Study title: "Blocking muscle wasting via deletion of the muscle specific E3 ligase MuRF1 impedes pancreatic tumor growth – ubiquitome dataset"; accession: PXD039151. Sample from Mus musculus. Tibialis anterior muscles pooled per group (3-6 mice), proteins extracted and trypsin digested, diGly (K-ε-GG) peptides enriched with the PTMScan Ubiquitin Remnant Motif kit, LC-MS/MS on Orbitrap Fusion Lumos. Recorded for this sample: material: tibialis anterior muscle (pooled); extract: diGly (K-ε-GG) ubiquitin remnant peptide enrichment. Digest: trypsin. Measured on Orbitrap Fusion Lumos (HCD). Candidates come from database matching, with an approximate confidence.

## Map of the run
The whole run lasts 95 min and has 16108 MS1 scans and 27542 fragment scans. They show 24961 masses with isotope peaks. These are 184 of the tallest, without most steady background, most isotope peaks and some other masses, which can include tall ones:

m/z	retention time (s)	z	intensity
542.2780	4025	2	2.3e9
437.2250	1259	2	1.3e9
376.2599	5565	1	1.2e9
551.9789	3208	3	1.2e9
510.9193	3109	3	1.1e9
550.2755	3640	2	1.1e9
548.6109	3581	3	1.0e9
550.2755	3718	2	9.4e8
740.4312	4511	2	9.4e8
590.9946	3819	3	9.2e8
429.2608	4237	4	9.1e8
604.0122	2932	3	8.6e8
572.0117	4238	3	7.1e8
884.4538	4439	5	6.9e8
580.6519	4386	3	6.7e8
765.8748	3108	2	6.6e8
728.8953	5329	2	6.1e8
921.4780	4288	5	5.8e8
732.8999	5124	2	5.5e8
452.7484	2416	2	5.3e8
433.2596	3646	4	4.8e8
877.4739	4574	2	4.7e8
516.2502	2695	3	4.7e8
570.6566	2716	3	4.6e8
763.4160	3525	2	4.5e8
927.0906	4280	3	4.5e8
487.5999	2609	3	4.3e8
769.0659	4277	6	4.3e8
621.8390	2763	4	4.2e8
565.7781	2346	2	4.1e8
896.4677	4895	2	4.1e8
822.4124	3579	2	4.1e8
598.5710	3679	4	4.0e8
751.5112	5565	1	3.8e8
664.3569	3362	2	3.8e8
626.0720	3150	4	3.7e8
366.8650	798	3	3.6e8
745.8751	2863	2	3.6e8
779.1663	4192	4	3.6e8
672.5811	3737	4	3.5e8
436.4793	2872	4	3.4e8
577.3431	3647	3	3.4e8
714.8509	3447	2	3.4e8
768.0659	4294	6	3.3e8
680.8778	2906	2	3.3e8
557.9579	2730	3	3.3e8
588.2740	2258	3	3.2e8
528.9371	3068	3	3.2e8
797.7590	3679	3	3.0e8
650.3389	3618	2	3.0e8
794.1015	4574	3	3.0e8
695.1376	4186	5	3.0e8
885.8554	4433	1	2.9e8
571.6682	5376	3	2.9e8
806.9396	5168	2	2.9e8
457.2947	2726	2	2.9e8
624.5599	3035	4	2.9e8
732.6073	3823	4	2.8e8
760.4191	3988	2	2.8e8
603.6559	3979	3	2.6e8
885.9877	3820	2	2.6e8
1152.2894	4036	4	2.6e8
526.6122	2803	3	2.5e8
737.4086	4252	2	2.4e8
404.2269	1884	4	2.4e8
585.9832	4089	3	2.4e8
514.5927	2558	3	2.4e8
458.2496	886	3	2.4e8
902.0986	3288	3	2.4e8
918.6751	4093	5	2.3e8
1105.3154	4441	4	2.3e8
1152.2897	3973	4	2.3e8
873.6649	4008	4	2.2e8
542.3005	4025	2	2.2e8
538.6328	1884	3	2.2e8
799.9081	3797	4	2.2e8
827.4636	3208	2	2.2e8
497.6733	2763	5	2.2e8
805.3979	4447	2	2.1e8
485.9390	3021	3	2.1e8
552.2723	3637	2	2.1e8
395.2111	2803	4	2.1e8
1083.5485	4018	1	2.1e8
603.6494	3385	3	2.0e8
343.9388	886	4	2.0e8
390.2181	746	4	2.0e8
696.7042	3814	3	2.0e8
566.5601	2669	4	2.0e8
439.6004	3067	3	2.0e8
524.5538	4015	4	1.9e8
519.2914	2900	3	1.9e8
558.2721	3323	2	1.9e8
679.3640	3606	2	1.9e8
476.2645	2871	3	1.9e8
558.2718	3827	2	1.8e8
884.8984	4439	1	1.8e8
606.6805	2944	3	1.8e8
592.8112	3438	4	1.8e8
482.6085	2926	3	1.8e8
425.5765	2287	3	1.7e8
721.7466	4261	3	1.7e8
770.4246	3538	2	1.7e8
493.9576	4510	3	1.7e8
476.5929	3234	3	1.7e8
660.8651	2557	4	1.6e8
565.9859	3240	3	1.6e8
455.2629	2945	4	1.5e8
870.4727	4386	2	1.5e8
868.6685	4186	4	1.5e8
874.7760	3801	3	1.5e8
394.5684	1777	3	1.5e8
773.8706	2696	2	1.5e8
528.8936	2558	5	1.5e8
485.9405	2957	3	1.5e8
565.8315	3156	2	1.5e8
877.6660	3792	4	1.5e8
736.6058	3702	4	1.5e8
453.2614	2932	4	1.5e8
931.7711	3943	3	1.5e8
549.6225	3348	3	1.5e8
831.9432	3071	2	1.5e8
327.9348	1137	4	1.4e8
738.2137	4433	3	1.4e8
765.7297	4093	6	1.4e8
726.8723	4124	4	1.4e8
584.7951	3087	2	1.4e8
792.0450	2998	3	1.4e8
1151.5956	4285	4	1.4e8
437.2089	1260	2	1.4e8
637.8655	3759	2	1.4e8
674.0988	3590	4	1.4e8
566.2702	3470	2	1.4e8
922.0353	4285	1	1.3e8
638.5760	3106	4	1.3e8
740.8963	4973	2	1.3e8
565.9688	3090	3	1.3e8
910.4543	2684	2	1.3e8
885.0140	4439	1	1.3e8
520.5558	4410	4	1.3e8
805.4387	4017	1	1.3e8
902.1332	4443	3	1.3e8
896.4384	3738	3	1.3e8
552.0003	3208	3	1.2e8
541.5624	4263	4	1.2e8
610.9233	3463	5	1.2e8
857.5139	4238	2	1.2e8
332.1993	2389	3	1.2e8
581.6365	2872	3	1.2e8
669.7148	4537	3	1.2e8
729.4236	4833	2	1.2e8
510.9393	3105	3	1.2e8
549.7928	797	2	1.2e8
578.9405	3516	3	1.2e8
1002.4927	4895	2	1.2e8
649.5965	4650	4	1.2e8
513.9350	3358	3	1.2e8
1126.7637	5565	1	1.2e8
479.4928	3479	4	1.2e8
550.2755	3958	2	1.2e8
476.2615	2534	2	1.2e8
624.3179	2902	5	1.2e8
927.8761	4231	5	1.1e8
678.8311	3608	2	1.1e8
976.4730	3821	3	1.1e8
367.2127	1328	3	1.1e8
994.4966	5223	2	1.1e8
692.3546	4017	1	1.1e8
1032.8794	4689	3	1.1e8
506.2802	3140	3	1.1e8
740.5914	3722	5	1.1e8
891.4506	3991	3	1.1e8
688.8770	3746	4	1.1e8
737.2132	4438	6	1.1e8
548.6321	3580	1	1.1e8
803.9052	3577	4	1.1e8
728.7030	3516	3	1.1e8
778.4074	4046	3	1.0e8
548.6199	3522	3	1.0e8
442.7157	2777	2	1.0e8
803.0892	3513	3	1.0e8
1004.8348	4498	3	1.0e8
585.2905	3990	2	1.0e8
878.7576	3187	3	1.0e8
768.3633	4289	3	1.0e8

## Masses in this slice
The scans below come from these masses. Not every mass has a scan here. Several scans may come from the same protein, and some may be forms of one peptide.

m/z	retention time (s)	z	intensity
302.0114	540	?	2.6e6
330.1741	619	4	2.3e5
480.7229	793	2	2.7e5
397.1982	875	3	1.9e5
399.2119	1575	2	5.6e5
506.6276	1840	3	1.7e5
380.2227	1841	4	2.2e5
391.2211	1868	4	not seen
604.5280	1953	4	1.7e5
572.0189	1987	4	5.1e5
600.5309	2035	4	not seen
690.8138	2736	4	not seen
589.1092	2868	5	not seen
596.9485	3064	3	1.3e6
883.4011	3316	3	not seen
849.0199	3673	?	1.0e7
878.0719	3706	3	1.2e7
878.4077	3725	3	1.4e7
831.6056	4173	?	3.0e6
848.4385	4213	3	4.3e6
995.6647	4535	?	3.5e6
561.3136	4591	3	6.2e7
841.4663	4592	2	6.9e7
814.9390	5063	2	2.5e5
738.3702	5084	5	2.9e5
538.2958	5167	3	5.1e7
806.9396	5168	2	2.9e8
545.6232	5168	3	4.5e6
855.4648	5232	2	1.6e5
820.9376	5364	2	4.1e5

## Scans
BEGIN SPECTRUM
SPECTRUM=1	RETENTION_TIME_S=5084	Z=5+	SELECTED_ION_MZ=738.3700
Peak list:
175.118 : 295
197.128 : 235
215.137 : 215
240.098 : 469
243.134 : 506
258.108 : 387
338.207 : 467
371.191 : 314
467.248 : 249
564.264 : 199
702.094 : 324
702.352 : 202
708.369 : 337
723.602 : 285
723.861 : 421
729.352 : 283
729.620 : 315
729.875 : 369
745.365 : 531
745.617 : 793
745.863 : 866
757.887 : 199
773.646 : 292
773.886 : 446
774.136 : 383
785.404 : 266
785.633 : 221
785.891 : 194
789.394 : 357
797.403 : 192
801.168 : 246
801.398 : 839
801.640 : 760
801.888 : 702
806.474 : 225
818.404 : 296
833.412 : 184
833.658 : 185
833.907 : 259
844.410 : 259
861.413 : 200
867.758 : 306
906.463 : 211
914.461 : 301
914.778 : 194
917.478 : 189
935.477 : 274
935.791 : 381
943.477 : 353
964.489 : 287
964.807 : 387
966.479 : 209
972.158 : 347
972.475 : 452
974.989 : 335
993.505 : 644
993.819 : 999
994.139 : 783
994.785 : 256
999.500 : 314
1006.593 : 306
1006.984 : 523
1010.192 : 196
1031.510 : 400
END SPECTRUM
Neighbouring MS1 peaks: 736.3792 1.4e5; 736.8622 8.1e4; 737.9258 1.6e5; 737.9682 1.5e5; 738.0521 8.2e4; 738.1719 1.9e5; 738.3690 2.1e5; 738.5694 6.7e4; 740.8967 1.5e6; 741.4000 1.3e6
Candidate: no peptide assigned

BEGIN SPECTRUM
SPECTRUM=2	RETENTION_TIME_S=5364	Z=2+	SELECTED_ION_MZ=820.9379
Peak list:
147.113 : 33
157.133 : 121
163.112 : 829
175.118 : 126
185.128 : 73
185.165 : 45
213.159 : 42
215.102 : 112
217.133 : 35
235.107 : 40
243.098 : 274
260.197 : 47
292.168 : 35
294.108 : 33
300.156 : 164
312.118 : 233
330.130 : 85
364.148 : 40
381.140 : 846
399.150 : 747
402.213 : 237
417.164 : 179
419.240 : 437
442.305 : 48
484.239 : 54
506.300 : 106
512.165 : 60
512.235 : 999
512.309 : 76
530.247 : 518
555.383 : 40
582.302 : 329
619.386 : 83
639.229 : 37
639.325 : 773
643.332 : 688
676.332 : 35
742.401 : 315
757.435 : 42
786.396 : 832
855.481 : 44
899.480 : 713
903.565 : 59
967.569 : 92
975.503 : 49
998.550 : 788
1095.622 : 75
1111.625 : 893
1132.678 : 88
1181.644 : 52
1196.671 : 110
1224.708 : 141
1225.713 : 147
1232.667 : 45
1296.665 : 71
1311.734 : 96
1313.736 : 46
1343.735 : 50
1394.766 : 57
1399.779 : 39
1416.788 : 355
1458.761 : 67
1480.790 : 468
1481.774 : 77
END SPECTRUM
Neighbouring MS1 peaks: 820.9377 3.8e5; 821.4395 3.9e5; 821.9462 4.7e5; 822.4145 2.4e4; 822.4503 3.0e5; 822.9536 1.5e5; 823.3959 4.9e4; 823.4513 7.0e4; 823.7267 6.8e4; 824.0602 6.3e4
Candidate: [+27.9949]-DVSSIIVLFGYPFR
Est. probability: 0.90
Source protein: Synaptophysin-like protein 2 (Sypl2, O89104)
Interpreted peaks:
175.118  y1
185.165  IV-CO internal
213.159  IV internal
215.102  a2
243.098  b2
312.118  b3-H2O
330.130  b3
399.150  b4-H2O
402.213  y3-NH3
417.164  b4
419.240  y3
512.235  b5-H2O
530.247  b5
582.302  y4
639.325  y5
643.332  b6
742.401  b7
786.396  y6
855.481  b8
899.480  y7
998.550  y8
1111.625  y9
1224.708  y10
1225.713  y10 isotope
1311.734  y11

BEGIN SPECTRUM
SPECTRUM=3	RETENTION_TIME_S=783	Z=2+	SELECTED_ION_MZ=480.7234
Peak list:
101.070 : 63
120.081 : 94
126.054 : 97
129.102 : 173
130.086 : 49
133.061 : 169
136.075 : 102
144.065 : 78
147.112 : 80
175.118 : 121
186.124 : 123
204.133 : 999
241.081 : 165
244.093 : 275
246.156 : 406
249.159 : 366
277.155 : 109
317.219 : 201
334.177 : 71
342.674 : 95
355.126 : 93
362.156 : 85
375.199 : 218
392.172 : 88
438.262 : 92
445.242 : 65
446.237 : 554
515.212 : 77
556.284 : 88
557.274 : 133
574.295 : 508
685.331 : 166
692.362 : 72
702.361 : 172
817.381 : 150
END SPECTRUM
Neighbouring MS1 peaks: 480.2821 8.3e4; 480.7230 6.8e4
Candidate: [+42.0106]-TDQQAEAR
Est. probability: 0.99
Source protein: Troponin C, skeletal muscle (Tnnc2, P20801)
Interpreted peaks:
101.070  imm. Q
144.065  b1
175.118  y1
241.081  b2-H2O
244.093  DQ internal
246.156  y2
342.674  y6-H2O 2+
375.199  y3
446.237  y4
515.212  b4
556.284  y5-H2O
557.274  y5-NH3
574.295  y5
685.331  y6-NH3
702.361  y6
817.381  y7

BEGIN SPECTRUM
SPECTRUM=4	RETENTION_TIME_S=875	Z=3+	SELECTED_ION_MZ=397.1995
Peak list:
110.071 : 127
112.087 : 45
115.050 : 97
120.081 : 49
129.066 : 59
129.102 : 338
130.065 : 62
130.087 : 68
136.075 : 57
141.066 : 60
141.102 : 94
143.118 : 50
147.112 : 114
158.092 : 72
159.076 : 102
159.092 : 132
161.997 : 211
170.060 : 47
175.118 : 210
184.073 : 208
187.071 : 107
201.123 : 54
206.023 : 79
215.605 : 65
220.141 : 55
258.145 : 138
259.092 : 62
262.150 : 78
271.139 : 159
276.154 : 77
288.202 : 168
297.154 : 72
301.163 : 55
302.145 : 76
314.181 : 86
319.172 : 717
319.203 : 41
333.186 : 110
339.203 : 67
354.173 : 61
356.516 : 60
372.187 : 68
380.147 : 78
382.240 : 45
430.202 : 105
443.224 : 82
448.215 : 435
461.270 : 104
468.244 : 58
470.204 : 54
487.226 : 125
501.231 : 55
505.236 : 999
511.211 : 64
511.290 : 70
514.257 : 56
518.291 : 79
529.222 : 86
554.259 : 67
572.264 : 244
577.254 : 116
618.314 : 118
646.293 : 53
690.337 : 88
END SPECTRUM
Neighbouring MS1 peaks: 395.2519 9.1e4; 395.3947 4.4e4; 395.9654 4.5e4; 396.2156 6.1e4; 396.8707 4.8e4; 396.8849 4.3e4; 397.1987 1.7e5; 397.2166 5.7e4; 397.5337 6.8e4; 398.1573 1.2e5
Candidate: AK[+114.0429]EELGEGSR
Est. probability: 0.99
Source protein: Trimeric intracellular cation channel type A (Tmem38a, Q3TMP8)
Interpreted peaks:
112.087  imm. R-NH3
158.092  y1-NH3
159.076  GE-CO internal
175.118  y1
187.071  GE internal
215.605  y4-H2O 2+
259.092  EE internal
262.150  y2
297.154  b2-NH3
301.163  y3-H2O
302.145  y3-NH3
314.181  b2
319.172  y3
372.187  K[+114.0429]E internal
430.202  y4-H2O
443.224  b3
448.215  y4
487.226  y5-H2O
501.231  K[+114.0429]EE internal
505.236  y5
554.259  b4-H2O
572.264  b4
618.314  y6

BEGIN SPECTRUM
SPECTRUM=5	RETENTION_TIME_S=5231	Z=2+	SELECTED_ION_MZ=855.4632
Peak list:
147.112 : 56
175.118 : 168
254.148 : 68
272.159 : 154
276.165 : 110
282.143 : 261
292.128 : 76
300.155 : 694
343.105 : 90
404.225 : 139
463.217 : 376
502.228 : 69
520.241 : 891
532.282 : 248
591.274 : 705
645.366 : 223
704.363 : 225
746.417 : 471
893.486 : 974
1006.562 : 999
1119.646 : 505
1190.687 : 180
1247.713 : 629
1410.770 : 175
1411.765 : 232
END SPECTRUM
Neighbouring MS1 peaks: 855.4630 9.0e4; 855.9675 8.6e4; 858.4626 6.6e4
Candidate: [+27.9949]-ASLYGAILFTLQQTR
Est. probability: 0.90
Source protein: Trimeric intracellular cation channel type A (Tmem38a, Q3TMP8)
Interpreted peaks:
175.118  y1
272.159  a3
276.165  y2
282.143  b3-H2O
292.128  YGA internal
300.155  b3
404.225  y3
463.217  b4
502.228  b5-H2O
520.241  b5
532.282  y4
591.274  b6
645.366  y5
704.363  b7
746.417  y6
893.486  y7
1006.562  y8
1119.646  y9
1190.687  y10
1247.713  y11
1410.770  y12
1411.765  y12 isotope

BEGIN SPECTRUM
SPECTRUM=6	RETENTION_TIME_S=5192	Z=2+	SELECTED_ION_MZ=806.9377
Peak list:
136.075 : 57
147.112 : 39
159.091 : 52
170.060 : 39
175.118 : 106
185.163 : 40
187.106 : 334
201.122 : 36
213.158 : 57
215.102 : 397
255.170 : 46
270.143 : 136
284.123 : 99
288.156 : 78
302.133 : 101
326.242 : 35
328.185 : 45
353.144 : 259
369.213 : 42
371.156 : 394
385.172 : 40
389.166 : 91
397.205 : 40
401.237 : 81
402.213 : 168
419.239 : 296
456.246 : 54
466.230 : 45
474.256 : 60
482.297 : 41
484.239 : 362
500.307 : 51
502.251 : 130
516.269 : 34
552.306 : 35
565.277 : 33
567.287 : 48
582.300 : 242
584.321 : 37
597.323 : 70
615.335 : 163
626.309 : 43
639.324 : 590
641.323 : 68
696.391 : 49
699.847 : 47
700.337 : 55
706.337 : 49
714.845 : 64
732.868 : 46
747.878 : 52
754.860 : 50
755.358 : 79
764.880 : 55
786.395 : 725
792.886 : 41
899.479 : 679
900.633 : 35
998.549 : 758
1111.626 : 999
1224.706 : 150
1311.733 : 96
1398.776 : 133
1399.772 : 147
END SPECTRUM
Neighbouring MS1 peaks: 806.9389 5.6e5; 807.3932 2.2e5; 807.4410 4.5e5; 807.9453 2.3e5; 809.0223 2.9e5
Compared with scan 2, the neutral mass is about 28.00 Da lighter. The peaks in common include scan 2's y4, y5, y6, y7, y8, y9, y10 and y11. Moved by the same mass: scan 2's b2 to 215.102, b3 to 302.133, b4 to 389.166, b5 to 502.251, b6 to 615.335.
Candidate: DVSSIIVLFGYPFR
Est. probability: 0.99
Source protein: Synaptophysin-like protein 2 (Sypl2, O89104)
Interpreted peaks:
136.075  imm. Y
175.118  y1
185.163  IV-CO internal
187.106  a2
201.122  SI internal
213.158  IV internal
215.102  b2
270.143  SSI-H2O internal
284.123  b3-H2O
288.156  SSI internal
302.133  b3
326.242  IIV internal
371.156  b4-H2O
389.166  b4
401.237  SSII internal
402.213  y3-NH3
419.239  y3
474.256  a5
484.239  b5-H2O
502.251  b5
565.277  y4-NH3
582.300  y4
597.323  b6-H2O
615.335  b6
639.324  y5
696.391  b7-H2O
786.395  y6
899.479  y7
998.549  y8
1111.626  y9
1224.706  y10
1311.733  y11
1398.776  y12
1399.772  y12 isotope

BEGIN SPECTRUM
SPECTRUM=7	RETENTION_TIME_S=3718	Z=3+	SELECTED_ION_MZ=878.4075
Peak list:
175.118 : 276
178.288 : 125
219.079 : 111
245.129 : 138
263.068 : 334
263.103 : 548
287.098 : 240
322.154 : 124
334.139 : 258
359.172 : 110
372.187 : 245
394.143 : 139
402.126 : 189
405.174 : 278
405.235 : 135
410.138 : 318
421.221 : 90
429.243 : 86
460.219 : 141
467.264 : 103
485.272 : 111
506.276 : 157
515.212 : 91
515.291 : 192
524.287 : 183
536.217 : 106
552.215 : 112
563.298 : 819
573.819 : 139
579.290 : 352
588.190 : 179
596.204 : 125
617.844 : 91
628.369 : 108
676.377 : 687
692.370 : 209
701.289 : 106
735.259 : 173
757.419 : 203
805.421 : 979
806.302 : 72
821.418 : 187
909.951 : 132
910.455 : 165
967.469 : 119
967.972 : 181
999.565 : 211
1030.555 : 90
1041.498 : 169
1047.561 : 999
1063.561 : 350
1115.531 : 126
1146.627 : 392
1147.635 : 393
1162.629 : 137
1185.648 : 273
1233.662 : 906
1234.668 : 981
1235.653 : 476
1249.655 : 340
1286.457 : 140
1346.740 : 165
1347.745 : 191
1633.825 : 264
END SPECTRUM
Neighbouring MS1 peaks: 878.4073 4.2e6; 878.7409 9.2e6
Candidate: AAFDM[+15.9949]FDADGGGDISVK[+114.0429]ELGTVMR picked at isotope +1
Est. probability: 0.99
Source protein: Troponin C, skeletal muscle (Tnnc2, P20801)
Interpreted peaks:
175.118  y1
245.129  y4-NH3 2+
263.068  DM[+15.9949] internal
263.103  FD internal
287.098  DGGG internal
334.139  AFD internal
372.187  K[+114.0429]E internal
405.174  b4
410.138  FDM[+15.9949] internal
429.243  SVK[+114.0429] internal
467.264  K[+114.0429]EL-H2O internal
485.272  K[+114.0429]EL internal
506.276  y4
524.287  y8 2+
552.215  b5
563.298  y5
573.819  y9 2+
676.377  y6
805.421  y7
909.951  y17 2+
910.455  y17 2+ isotope
967.469  y18 2+
967.972  y18 2+ isotope
1047.561  y8
1146.627  y9
1147.635  y9 isotope
1233.662  y10
1234.668  y10 isotope
1286.457  b13
1346.740  y11
1347.745  y11 isotope

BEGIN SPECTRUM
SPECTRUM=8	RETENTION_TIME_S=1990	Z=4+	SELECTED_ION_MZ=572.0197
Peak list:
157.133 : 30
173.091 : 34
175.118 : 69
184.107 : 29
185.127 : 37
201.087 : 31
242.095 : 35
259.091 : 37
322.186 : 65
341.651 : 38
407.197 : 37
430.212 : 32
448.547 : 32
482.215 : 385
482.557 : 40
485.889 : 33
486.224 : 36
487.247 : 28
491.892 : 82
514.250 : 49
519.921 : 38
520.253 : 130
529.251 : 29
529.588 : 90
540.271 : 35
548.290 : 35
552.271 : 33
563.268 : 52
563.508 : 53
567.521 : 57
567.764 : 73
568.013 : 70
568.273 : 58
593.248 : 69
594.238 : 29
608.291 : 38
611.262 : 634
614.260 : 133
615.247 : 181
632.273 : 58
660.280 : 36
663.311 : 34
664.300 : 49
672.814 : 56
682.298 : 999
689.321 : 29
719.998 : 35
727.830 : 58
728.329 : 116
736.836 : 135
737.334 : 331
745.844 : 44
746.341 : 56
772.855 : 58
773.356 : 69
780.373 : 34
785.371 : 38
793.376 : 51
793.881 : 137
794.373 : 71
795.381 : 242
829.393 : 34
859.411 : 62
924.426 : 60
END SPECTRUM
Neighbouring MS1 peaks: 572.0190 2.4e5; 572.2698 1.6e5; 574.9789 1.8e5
Candidate: QMKEDAKGKSEEELAEC[+57.0215]FR
Est. probability: 0.99
Source protein: Troponin C, skeletal muscle (Tnnc2, P20801)
Interpreted peaks:
157.133  LA-CO internal
173.091  AE-CO internal
175.118  y1
185.127  LA internal
201.087  AE internal
242.095  b2-H2O
259.091  EE internal
322.186  y2
341.651  y5 2+
407.197  b7-H2O 2+
482.215  y3
552.271  b10 2+
567.521  precursor-H2O 4+
567.764  precursor-NH3 4+
568.013  precursor-NH3 4+ isotope
593.248  y4-H2O
594.238  y4-NH3
608.291  b11-NH3 2+
611.262  y4
614.260  b5-H2O
615.247  b5-NH3
632.273  b5
664.300  y5-H2O
672.814  b12-NH3 2+
682.298  y5
727.830  y12 2+
736.836  b13-H2O 2+
737.334  b13-NH3 2+
745.844  b13 2+
746.341  b13 2+ isotope
793.376  b14-H2O 2+
793.881  b14-NH3 2+
795.381  y6
829.393  b15-NH3 2+
924.426  y7

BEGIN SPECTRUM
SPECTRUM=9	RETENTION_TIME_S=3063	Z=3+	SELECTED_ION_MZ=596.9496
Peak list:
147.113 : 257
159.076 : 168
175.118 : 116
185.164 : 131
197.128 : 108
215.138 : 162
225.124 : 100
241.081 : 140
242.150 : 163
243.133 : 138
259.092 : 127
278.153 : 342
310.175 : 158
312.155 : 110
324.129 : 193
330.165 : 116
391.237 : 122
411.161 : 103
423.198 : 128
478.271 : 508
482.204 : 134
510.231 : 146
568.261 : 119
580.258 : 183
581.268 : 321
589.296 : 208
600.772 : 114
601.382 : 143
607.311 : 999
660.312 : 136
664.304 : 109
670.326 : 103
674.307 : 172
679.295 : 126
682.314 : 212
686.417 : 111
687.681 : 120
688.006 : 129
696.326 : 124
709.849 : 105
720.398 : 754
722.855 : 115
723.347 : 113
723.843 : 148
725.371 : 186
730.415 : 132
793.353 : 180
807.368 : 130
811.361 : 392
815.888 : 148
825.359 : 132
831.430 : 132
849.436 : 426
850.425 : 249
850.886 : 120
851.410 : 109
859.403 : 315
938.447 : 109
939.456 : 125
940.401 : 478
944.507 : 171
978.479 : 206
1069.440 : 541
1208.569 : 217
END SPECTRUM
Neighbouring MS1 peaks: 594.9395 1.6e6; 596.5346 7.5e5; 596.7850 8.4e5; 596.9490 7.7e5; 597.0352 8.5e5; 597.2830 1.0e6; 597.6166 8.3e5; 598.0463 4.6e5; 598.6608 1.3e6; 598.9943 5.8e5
Candidate: ASGEHVTEEEIESLMK
Est. probability: 0.99
Source protein: Troponin C, skeletal muscle (Tnnc2, P20801)
Interpreted peaks:
147.113  y1
159.076  b2
215.138  EI-CO internal
225.124  EI-H2O internal
241.081  EE-H2O internal
243.133  EI internal
259.092  EE internal
278.153  y2
312.155  VTE-H2O internal
324.129  GEH internal
330.165  VTE internal
391.237  y3
411.161  SGEH internal
423.198  GEHV internal
478.271  y4
482.204  b5
581.268  b6
589.296  y5-H2O
607.311  y5
664.304  b7-H2O
682.314  b7
720.398  y6
722.855  y12 2+
793.353  b8-H2O
807.368  y14-NH3 2+
811.361  b8
815.888  y14 2+
831.430  y7-H2O
849.436  y7
850.886  y15-NH3 2+
859.403  y15 2+
940.401  b9
978.479  y8
1069.440  b10
1208.569  y10

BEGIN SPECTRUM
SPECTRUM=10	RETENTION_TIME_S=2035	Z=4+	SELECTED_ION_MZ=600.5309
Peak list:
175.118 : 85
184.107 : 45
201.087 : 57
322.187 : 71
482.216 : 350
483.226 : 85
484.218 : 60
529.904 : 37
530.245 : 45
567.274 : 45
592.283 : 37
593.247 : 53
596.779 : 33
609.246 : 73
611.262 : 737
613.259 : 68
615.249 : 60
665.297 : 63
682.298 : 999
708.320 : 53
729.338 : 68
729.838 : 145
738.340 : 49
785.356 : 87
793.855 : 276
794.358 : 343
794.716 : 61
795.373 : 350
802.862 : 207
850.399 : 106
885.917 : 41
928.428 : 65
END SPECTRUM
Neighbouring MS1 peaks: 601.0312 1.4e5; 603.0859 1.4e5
Candidate: QMKEDAKGK[+114.0429]SEEELAEC[+57.0215]FR
Est. probability: 0.35
Alternatives: QMKEDAK[+114.0429]GKSEEELAEC[+57.0215]FR (confidence 0.30); QMK[+114.0429]EDAKGKSEEELAEC[+57.0215]FR (confidence 0.20)
Too few site-determining ions to place the modification firmly.
Source protein: Troponin C, skeletal muscle (Tnnc2, P20801)
Interpreted peaks for the first candidate:
175.118  y1
201.087  AE internal
322.187  y2
482.216  y3
593.247  y4-H2O
611.262  y4
615.249  b5-NH3
665.297  b11-NH3 2+
682.298  y5
729.338  b12-H2O 2+
729.838  b12-NH3 2+
738.340  b12 2+
793.855  b13-H2O 2+
794.358  b13-NH3 2+
795.373  y6
802.862  b13 2+
850.399  b14-H2O 2+
885.917  b15-H2O 2+

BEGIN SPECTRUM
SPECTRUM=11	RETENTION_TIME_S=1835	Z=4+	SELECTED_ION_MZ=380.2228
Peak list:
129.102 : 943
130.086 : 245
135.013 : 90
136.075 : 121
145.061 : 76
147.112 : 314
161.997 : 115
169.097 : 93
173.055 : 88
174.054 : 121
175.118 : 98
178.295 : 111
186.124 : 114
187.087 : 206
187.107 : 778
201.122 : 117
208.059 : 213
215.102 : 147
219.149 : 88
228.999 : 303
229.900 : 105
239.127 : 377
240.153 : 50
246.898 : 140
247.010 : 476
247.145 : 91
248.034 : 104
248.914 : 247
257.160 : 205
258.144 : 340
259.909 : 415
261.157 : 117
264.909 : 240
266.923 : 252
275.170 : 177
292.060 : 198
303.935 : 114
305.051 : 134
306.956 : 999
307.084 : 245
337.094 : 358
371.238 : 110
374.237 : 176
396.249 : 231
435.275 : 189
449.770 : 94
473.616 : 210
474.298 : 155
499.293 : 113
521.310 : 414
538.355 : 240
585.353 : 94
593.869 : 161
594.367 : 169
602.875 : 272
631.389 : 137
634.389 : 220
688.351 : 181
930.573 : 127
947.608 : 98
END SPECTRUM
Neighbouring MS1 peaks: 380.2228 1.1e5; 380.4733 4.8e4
Candidate: [+42.0106]-GDVEKGKKIFVQK
Est. probability: 0.99
Source protein: Cytochrome c, somatic (Cycs, P62897)
Interpreted peaks:
129.102  y1-H2O
130.086  y1-NH3
147.112  y1
257.160  y2-H2O
258.144  y2-NH3
261.157  y4 2+
275.170  y2
374.237  y3
435.275  y11 3+
473.616  y12 3+
474.298  y8 2+
499.293  b9 2+
521.310  y4
538.355  y9 2+
593.869  y10-H2O 2+
594.367  y10-NH3 2+
602.875  y10 2+
634.389  y5
930.573  y8-NH3
947.608  y8

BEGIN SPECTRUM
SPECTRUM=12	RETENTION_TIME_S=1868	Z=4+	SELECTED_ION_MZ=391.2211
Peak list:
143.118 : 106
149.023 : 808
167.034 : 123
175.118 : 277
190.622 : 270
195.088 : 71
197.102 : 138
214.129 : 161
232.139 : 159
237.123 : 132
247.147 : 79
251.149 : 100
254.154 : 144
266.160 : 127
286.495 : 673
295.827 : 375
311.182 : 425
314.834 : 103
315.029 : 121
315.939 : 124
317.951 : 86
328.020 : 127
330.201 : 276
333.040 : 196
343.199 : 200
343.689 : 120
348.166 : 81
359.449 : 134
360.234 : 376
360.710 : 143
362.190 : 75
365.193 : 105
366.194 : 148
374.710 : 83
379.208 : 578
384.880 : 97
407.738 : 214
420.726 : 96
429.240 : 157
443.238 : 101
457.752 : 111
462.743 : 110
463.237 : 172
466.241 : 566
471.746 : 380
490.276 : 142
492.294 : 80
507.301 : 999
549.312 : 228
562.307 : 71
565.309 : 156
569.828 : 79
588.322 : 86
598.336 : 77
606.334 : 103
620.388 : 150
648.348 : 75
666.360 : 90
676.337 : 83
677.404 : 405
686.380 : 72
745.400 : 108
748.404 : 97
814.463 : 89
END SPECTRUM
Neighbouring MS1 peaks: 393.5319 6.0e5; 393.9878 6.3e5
Candidate: HKTGPNLHGLFGRK
Est. probability: 0.90
Source protein: Cytochrome c, somatic (Cycs, P62897)
Interpreted peaks:
254.154  y4 2+
266.160  b2
295.827  b8 3+
314.834  b9 3+
360.234  y3
365.193  NLH internal
366.194  b7-NH3 2+
374.710  b7 2+
407.738  y7 2+
443.238  b8 2+
462.743  b9-H2O 2+
463.237  b9-NH3 2+
471.746  b9 2+
490.276  y4-NH3
507.301  y4
569.828  y10 2+
598.336  y11 2+
620.388  y5
677.404  y6
748.404  b7
814.463  y7

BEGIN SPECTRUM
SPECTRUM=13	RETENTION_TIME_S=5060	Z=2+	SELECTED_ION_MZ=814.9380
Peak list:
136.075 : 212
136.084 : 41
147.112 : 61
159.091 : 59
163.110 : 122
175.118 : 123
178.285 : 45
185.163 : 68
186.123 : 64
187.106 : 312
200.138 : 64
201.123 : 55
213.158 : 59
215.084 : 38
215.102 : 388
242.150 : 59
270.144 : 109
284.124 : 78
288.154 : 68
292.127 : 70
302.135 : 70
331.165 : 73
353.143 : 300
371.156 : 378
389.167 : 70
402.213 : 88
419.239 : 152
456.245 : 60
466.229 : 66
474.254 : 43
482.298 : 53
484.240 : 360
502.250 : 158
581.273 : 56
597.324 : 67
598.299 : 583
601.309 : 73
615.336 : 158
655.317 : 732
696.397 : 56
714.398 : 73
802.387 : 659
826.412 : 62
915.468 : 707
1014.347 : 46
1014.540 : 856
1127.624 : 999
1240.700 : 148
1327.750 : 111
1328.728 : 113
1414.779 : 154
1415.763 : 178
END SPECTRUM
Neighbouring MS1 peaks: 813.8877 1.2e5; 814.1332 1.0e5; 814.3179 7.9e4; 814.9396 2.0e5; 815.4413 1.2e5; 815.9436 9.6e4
Candidate: unidentified

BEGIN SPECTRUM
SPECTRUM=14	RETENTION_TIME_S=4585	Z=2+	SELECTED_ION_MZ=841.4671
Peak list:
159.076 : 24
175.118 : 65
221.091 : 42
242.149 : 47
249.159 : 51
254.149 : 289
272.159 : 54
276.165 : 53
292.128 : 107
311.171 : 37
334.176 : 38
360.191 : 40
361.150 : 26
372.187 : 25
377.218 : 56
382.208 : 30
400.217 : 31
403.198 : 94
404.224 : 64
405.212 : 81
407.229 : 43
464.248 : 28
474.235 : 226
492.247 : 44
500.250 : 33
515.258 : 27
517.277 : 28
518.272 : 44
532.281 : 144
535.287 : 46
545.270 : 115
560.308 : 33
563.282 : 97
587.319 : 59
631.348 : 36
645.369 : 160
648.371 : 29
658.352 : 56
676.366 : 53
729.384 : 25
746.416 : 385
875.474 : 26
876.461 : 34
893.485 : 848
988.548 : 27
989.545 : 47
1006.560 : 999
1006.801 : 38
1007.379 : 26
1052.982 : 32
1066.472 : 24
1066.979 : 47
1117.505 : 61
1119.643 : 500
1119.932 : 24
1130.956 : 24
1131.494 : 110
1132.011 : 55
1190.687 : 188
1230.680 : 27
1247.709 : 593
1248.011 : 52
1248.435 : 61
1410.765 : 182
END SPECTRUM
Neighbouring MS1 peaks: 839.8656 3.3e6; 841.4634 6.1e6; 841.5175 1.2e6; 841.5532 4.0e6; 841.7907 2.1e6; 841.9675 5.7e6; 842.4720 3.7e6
Against scan 5, this peptide measures about 27.99 Da lighter. The peaks in common include scan 5's y5, y6, y7, y8, y9, y10, y11 and y12. Moved by the same mass: scan 5's b3 to 272.159, b5 to 492.247, b6 to 563.282, b7 to 676.366.
Candidate: ASLYGAILFTLQQTR
Est. probability: 0.99
Source protein: Trimeric intracellular cation channel type A (Tmem38a, Q3TMP8)
Interpreted peaks:
159.076  b2
175.118  y1
221.091  YG internal
242.149  LQ internal
254.149  b3-H2O
272.159  b3
276.165  y2
292.128  YGA internal
334.176  LYG internal
404.224  y3
405.212  LYGA internal
464.248  a5
474.235  b5-H2O
492.247  b5
515.258  y4-NH3
532.281  y4
535.287  a6
545.270  b6-H2O
563.282  b6
645.369  y5
648.371  a7
658.352  b7-H2O
676.366  b7
729.384  y6-NH3
746.416  y6
875.474  y7-H2O
876.461  y7-NH3
893.485  y7
988.548  y8-H2O
989.545  y8-NH3
1006.560  y8
1119.643  y9
1190.687  y10
1230.680  y11-NH3
1247.709  y11
1410.765  y12

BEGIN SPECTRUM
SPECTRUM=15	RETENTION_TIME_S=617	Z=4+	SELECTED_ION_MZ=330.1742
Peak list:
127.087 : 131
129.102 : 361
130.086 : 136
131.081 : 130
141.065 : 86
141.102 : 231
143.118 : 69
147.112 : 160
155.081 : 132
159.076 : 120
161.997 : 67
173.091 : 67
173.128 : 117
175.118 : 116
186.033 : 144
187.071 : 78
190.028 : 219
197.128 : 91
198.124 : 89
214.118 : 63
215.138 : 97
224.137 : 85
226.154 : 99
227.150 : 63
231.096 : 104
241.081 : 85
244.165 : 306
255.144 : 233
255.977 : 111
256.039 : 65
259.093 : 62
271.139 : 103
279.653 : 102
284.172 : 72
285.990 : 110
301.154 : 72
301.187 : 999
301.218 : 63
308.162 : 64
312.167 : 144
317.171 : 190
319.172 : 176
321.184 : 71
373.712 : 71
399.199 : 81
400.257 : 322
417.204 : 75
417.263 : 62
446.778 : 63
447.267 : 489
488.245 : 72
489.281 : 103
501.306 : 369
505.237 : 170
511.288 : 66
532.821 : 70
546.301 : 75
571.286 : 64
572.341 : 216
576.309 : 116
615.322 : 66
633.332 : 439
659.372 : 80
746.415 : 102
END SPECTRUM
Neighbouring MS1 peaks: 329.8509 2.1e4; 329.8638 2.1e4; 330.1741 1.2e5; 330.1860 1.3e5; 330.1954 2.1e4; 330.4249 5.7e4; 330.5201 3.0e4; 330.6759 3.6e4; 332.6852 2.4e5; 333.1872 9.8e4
Against scan 4, this peptide measures about 128.09 Da heavier. Moved by the same mass: scan 4's y3 to 447.267 (y4 here), y4 to 576.309 (y5 here), y5 to 633.332 (y6 here), y6 to 746.415 (y7 here).
Candidate: AK[+114.0429]EELGEGSRK
Est. probability: 0.99
Source protein: Trimeric intracellular cation channel type A (Tmem38a, Q3TMP8)
Interpreted peaks:
129.102  y1-H2O
130.086  y1-NH3
147.112  y1
224.137  y4 2+
279.653  y5-H2O 2+
308.162  y6-H2O 2+
317.171  y6 2+
373.712  y7 2+
447.267  y4
576.309  y5
615.322  y6-H2O
633.332  y6
746.415  y7

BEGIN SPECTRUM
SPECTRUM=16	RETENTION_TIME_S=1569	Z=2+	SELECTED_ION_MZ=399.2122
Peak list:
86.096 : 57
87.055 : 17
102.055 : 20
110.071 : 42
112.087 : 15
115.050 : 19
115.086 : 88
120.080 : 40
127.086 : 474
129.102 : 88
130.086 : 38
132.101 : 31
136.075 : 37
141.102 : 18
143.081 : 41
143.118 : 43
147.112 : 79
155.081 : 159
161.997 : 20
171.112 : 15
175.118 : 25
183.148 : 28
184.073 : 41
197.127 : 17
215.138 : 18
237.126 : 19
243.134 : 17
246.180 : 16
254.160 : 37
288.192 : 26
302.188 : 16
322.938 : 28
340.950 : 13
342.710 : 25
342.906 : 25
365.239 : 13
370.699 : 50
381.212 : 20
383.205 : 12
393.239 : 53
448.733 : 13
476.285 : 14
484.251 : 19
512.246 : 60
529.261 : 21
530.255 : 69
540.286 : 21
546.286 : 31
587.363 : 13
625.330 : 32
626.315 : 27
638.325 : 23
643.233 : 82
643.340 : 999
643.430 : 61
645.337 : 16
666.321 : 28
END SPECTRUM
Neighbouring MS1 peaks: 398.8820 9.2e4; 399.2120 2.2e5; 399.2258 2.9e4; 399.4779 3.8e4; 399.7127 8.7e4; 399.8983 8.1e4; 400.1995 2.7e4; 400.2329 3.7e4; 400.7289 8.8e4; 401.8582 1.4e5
Candidate: unassigned

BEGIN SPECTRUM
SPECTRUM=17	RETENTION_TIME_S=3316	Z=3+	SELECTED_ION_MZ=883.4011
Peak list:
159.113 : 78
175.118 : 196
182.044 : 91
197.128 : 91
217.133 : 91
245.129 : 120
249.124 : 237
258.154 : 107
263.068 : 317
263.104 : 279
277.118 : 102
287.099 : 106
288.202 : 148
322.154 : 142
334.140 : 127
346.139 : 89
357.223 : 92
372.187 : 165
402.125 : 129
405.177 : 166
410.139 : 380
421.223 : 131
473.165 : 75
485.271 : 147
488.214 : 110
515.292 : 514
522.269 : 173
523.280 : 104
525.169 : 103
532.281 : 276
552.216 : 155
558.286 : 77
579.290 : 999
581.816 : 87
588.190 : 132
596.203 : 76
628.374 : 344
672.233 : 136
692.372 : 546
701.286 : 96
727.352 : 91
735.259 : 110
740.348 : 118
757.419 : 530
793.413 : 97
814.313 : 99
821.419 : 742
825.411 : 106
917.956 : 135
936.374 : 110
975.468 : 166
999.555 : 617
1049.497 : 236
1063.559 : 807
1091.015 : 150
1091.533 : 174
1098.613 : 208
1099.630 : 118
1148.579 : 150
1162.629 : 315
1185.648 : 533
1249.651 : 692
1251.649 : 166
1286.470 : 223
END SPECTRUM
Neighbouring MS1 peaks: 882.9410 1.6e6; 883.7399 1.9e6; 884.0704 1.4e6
Candidate: AAFDM[+15.9949]FDADGGGDISVK[+114.0429]ELGTVM[+15.9949]R
Est. probability: 0.99
Source protein: Troponin C, skeletal muscle (Tnnc2, P20801)
Interpreted peaks:
175.118  y1
258.154  y2-CH4SO
263.068  DM[+15.9949] internal
263.104  FD internal
287.099  DGGG internal
322.154  y2
334.140  AFD internal
357.223  y3-CH4SO
372.187  K[+114.0429]E internal
405.177  b4
410.139  FDM[+15.9949] internal
421.223  y3
485.271  K[+114.0429]EL internal
488.214  b5-CH4SO
515.292  y5-CH4SO
522.269  y4
523.280  y8-H2O 2+
532.281  y8 2+
552.216  b5
558.286  SVK[+114.0429]E internal
579.290  y5
581.816  y9 2+
628.374  y6-CH4SO
692.372  y6
757.419  y7-CH4SO
814.313  b7
821.419  y7
917.956  y17 2+
936.374  b9-CH4SO
975.468  y18 2+
999.555  y8-CH4SO
1063.559  y8
1162.629  y9
1249.651  y10
1286.470  b13

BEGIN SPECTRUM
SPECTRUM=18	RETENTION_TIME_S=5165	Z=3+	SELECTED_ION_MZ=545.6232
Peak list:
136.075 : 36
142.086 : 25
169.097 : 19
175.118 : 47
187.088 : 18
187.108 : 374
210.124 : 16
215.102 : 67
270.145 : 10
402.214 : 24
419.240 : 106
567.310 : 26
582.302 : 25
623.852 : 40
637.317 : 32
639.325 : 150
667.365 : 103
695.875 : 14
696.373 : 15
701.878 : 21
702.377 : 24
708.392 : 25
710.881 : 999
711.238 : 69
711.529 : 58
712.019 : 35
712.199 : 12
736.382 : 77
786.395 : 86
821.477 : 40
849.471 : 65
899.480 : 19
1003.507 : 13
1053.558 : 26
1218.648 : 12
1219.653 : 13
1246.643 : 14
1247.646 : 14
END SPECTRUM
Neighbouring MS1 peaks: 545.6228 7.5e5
Candidate: no peptide assigned

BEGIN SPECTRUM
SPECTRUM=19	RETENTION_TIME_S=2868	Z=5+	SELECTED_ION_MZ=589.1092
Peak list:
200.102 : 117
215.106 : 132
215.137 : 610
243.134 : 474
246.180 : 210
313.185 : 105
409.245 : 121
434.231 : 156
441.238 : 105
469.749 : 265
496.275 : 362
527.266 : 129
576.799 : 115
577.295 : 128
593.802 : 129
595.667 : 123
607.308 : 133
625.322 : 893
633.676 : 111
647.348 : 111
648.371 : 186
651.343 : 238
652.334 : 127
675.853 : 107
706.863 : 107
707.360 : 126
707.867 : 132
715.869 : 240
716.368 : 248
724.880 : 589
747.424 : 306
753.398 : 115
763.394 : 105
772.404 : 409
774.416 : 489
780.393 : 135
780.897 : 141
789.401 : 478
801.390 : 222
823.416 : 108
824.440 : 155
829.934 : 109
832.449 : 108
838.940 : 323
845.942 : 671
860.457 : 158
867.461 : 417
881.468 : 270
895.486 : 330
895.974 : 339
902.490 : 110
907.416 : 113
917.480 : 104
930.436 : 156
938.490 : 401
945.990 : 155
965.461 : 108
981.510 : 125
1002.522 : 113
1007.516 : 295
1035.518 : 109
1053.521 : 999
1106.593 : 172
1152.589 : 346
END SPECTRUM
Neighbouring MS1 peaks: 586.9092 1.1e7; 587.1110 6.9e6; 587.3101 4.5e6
Candidate: IEAQNKPFDAKTSVFVAEPK[+114.0429]ESYVK picked at isotope +2
Est. probability: 0.85
Source protein: Myosin-8 (Myh8, P13542)
Interpreted peaks:
215.137  a2
243.134  b2
246.180  y2
409.245  y3
434.231  y6 2+
496.275  y4
607.308  y5-H2O
625.322  y5
706.863  b13-H2O 2+
707.360  b13-NH3 2+
707.867  b13-NH3 2+ isotope
715.869  b13 2+
716.368  b13 2+ isotope
772.404  b20 3+
829.934  b15-H2O 2+
838.940  b15 2+
867.461  y6

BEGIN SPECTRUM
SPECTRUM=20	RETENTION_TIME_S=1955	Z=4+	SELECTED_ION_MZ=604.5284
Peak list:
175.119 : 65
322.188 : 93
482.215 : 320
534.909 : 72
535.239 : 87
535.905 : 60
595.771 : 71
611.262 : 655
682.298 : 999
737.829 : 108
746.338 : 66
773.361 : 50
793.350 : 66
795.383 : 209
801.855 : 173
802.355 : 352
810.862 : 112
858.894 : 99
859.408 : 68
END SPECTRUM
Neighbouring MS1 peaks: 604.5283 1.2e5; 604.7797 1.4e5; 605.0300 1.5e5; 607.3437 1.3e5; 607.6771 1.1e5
Candidate: QM[+15.9949]KEDAKGK[+114.0429]SEEELAEC[+57.0215]FR
Est. probability: 0.30
Alternatives: QM[+15.9949]K[+114.0429]EDAKGKSEEELAEC[+57.0215]FR (confidence 0.30); QM[+15.9949]KEDAK[+114.0429]GKSEEELAEC[+57.0215]FR (confidence 0.30)
Too few site-determining ions to place the modification firmly.
Source protein: Troponin C, skeletal muscle (Tnnc2, P20801)
Interpreted peaks for the first candidate:
175.119  y1
322.188  y2
482.215  y3
611.262  y4
682.298  y5
737.829  b12-NH3 2+
746.338  b12 2+
795.383  y6
801.855  b13-H2O 2+
802.355  b13-NH3 2+
810.862  b13 2+
858.894  b14-NH3 2+

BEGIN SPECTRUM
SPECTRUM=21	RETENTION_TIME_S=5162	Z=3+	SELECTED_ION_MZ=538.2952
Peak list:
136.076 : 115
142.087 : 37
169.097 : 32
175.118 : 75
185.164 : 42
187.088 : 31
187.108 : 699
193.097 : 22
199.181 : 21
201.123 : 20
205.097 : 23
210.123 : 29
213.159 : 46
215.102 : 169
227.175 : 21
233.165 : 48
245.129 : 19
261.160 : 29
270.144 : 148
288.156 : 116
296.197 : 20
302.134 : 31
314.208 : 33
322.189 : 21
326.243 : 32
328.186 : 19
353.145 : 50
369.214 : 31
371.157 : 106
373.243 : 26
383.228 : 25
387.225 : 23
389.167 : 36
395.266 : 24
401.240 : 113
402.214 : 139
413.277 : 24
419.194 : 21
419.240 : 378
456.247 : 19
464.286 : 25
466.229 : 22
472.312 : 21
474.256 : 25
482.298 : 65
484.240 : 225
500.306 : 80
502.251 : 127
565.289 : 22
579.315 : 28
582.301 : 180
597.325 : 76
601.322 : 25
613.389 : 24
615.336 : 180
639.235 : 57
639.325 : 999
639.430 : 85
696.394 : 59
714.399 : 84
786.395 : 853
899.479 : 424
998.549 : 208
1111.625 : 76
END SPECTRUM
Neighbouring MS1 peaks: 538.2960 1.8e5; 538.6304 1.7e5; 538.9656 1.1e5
The same neutral mass as scan 6, in a different charge state. Recurring here: scan 6's y1, y3, y4, y5, y6, y7, y8 and y9.
Candidate: DVSSIIVLFGYPFR
Est. probability: 0.99
Source protein: Synaptophysin-like protein 2 (Sypl2, O89104)
Interpreted peaks:
136.076  imm. Y
175.118  y1
185.164  IV-CO internal
187.108  a2
199.181  II-CO internal
201.123  SI internal
205.097  FG internal
210.123  y3 2+
213.159  IV internal
215.102  b2
227.175  II internal
233.165  LF-CO internal
245.129  PF internal
261.160  LF internal
270.144  SSI-H2O internal
288.156  SSI internal
296.197  SII-H2O internal
302.134  b3
314.208  SII internal
322.189  y2
326.243  IIV internal
371.157  b4-H2O
387.225  VSSI internal
389.167  b4
401.240  SSII internal
402.214  y3-NH3
413.277  SIIV internal
419.240  y3
474.256  a5
484.240  b5-H2O
502.251  b5
582.301  y4
597.325  b6-H2O
615.336  b6
639.325  y5
696.394  b7-H2O
714.399  b7
786.395  y6
899.479  y7
998.549  y8
1111.625  y9

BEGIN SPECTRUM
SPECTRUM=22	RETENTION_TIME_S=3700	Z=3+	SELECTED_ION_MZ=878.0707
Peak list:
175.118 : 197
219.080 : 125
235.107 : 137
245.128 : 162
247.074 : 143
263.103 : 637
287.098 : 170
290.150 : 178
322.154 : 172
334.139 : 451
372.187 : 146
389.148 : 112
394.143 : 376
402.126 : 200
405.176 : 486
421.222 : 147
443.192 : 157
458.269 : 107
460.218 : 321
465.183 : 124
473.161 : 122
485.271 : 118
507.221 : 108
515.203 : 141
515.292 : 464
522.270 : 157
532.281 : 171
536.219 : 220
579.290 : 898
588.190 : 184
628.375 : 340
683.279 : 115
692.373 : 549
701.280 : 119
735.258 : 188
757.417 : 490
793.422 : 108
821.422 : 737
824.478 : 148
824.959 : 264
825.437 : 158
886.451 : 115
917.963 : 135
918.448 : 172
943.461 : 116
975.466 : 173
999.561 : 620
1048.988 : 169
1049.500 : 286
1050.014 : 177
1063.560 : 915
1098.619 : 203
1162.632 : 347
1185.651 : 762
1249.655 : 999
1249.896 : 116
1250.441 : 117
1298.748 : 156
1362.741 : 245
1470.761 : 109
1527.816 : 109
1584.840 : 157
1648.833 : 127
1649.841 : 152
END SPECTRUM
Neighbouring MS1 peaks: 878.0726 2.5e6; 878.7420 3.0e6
Against scan 17, this peptide measures about 15.99 Da lighter. Recurring here: that scan's y6, y7, y8, y8 2+, y9, y10, y17 2+ and y18 2+. Moved by the same mass: that scan's b5 to 536.219.
Candidate: AAFDMFDADGGGDISVK[+114.0429]ELGTVM[+15.9949]R
Est. probability: 0.99
Source protein: Troponin C, skeletal muscle (Tnnc2, P20801)
Interpreted peaks:
175.118  y1
219.080  DM-CO internal
235.107  FD-CO internal
247.074  DM internal
263.103  FD internal
287.098  DGGG internal
290.150  b3
322.154  y2
334.139  AFD internal
372.187  K[+114.0429]E internal
394.143  FDM internal
405.176  b4
421.222  y3
458.269  y4-CH4SO
465.183  AFDM internal
485.271  K[+114.0429]EL internal
515.292  y5-CH4SO
522.270  y4
532.281  y8 2+
536.219  b5
579.290  y5
628.375  y6-CH4SO
683.279  b6
692.373  y6
757.417  y7-CH4SO
821.422  y7
917.963  y17 2+
943.461  y18-CH4SO 2+
975.466  y18 2+
999.561  y8-CH4SO
1048.988  y19 2+
1063.560  y8
1098.619  y9-CH4SO
1162.632  y9
1185.651  y10-CH4SO
1249.655  y10
1298.748  y11-CH4SO
1362.741  y11
1527.816  y14-CH4SO
1584.840  y15-CH4SO
1648.833  y15
1649.841  y15 isotope

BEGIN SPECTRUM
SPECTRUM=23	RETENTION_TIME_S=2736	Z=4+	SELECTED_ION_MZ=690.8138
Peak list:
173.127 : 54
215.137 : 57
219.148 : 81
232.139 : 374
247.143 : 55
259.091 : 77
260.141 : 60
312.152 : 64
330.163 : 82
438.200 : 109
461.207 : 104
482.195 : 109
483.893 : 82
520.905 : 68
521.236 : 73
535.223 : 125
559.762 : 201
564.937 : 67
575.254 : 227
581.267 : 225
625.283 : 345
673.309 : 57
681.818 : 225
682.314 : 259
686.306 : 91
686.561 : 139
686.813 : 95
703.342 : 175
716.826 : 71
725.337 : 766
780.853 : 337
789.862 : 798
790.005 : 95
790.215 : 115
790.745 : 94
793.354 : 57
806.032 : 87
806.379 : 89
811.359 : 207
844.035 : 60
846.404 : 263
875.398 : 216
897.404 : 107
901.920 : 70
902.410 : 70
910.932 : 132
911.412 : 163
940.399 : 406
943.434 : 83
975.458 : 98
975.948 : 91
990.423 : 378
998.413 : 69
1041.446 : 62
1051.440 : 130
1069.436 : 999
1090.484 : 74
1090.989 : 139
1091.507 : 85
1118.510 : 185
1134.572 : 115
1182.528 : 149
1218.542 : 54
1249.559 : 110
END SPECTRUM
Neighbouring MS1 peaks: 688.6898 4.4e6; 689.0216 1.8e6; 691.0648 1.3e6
Against scan 9, this peptide measures about 971.40 Da heavier. The peaks in common include scan 9's b5, b6, b7, b8, b9 and b10. Shifted by that mass: scan 9's y1 to 1118.510 (y10 here), y2 to 1249.559 (y11 here).
Candidate: ASGEHVTEEEIESLMKDGDKNNDGR
Est. probability: 0.99
Source protein: Troponin C, skeletal muscle (Tnnc2, P20801)
Interpreted peaks:
232.139  y2
259.091  EE internal
260.141  MK internal
312.152  VTE-H2O internal
330.163  VTE internal
438.200  y8 2+
461.207  y4
482.195  b5
483.893  y13 3+
535.223  b10 2+
559.762  y10 2+
575.254  y5
581.267  b6
625.283  y11 2+
673.309  y12-NH3 2+
681.818  y12 2+
682.314  b7
686.306  precursor-H2O 4+
686.561  precursor-NH3 4+
686.813  precursor-NH3 4+ isotope
703.342  y6
716.826  y13-NH3 2+
725.337  y13 2+
780.853  y14-H2O 2+
789.862  y14 2+
793.354  b8-H2O
806.032  y21 3+
811.359  b8
846.404  y15 2+
875.398  y8
901.920  y16-H2O 2+
902.410  y16-NH3 2+
910.932  y16 2+
940.399  b9
943.434  b17 2+
975.458  y17 2+
990.423  y9
1041.446  a10
1051.440  b10-H2O
1069.436  b10
1090.484  y19 2+
1090.989  y19 2+ isotope
1118.510  y10
1182.528  b11
1249.559  y11

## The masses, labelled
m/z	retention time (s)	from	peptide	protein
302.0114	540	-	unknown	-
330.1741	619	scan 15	AK[+114.0429]EELGEGSRK	Tmem38a
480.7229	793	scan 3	[+42.0106]-TDQQAEAR	Tnnc2
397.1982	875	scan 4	AK[+114.0429]EELGEGSR	Tmem38a
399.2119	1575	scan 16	unknown	-
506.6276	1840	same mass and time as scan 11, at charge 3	[+42.0106]-GDVEKGKKIFVQK	Cycs
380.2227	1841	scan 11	[+42.0106]-GDVEKGKKIFVQK	Cycs
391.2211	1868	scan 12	HKTGPNLHGLFGRK	Cycs
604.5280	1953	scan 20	QM[+15.9949]KEDAKGK[+114.0429]SEEELAEC[+57.0215]FR (site uncertain)	Tnnc2
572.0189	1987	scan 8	QMKEDAKGKSEEELAEC[+57.0215]FR	Tnnc2
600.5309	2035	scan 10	QMKEDAKGK[+114.0429]SEEELAEC[+57.0215]FR (site uncertain)	Tnnc2
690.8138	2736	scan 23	ASGEHVTEEEIESLMKDGDKNNDGR	Tnnc2
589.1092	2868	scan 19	IEAQNKPFDAKTSVFVAEPK[+114.0429]ESYVK picked at isotope +2	Myh8
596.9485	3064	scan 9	ASGEHVTEEEIESLMK	Tnnc2
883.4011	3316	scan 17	AAFDM[+15.9949]FDADGGGDISVK[+114.0429]ELGTVM[+15.9949]R	Tnnc2
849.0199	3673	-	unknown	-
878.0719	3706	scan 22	AAFDMFDADGGGDISVK[+114.0429]ELGTVM[+15.9949]R	Tnnc2
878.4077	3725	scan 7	AAFDM[+15.9949]FDADGGGDISVK[+114.0429]ELGTVMR picked at isotope +1	Tnnc2
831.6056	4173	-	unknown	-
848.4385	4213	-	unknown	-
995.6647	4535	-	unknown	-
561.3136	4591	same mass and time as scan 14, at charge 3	ASLYGAILFTLQQTR	Tmem38a
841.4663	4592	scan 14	ASLYGAILFTLQQTR	Tmem38a
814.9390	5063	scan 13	unknown	-
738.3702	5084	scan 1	unknown	-
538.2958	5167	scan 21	DVSSIIVLFGYPFR	Sypl2
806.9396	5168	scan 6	DVSSIIVLFGYPFR	Sypl2
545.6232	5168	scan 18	unknown	-
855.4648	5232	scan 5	[+27.9949]-ASLYGAILFTLQQTR	Tmem38a
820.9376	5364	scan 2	[+27.9949]-DVSSIIVLFGYPFR	Sypl2

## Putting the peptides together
- Scans 3, 7, 8, 9, 10, 17, 20, 22 and 23: 5 peptides of Troponin C, skeletal muscle (Tnnc2, P20801). These scans cover residues 2-9, 22-45, 83-101 and 122-146 of its 160 residues.
- Scans 4, 5, 14 and 15: 3 peptides of Trimeric intracellular cation channel type A (Tmem38a, Q3TMP8). These scans cover residues 189-203 and 281-291 of its 298 residues.
- Scans 11 and 12: 2 peptides of Cytochrome c, somatic (Cycs, P62897). These scans cover residues 2-14 and 27-40 of its 105 residues.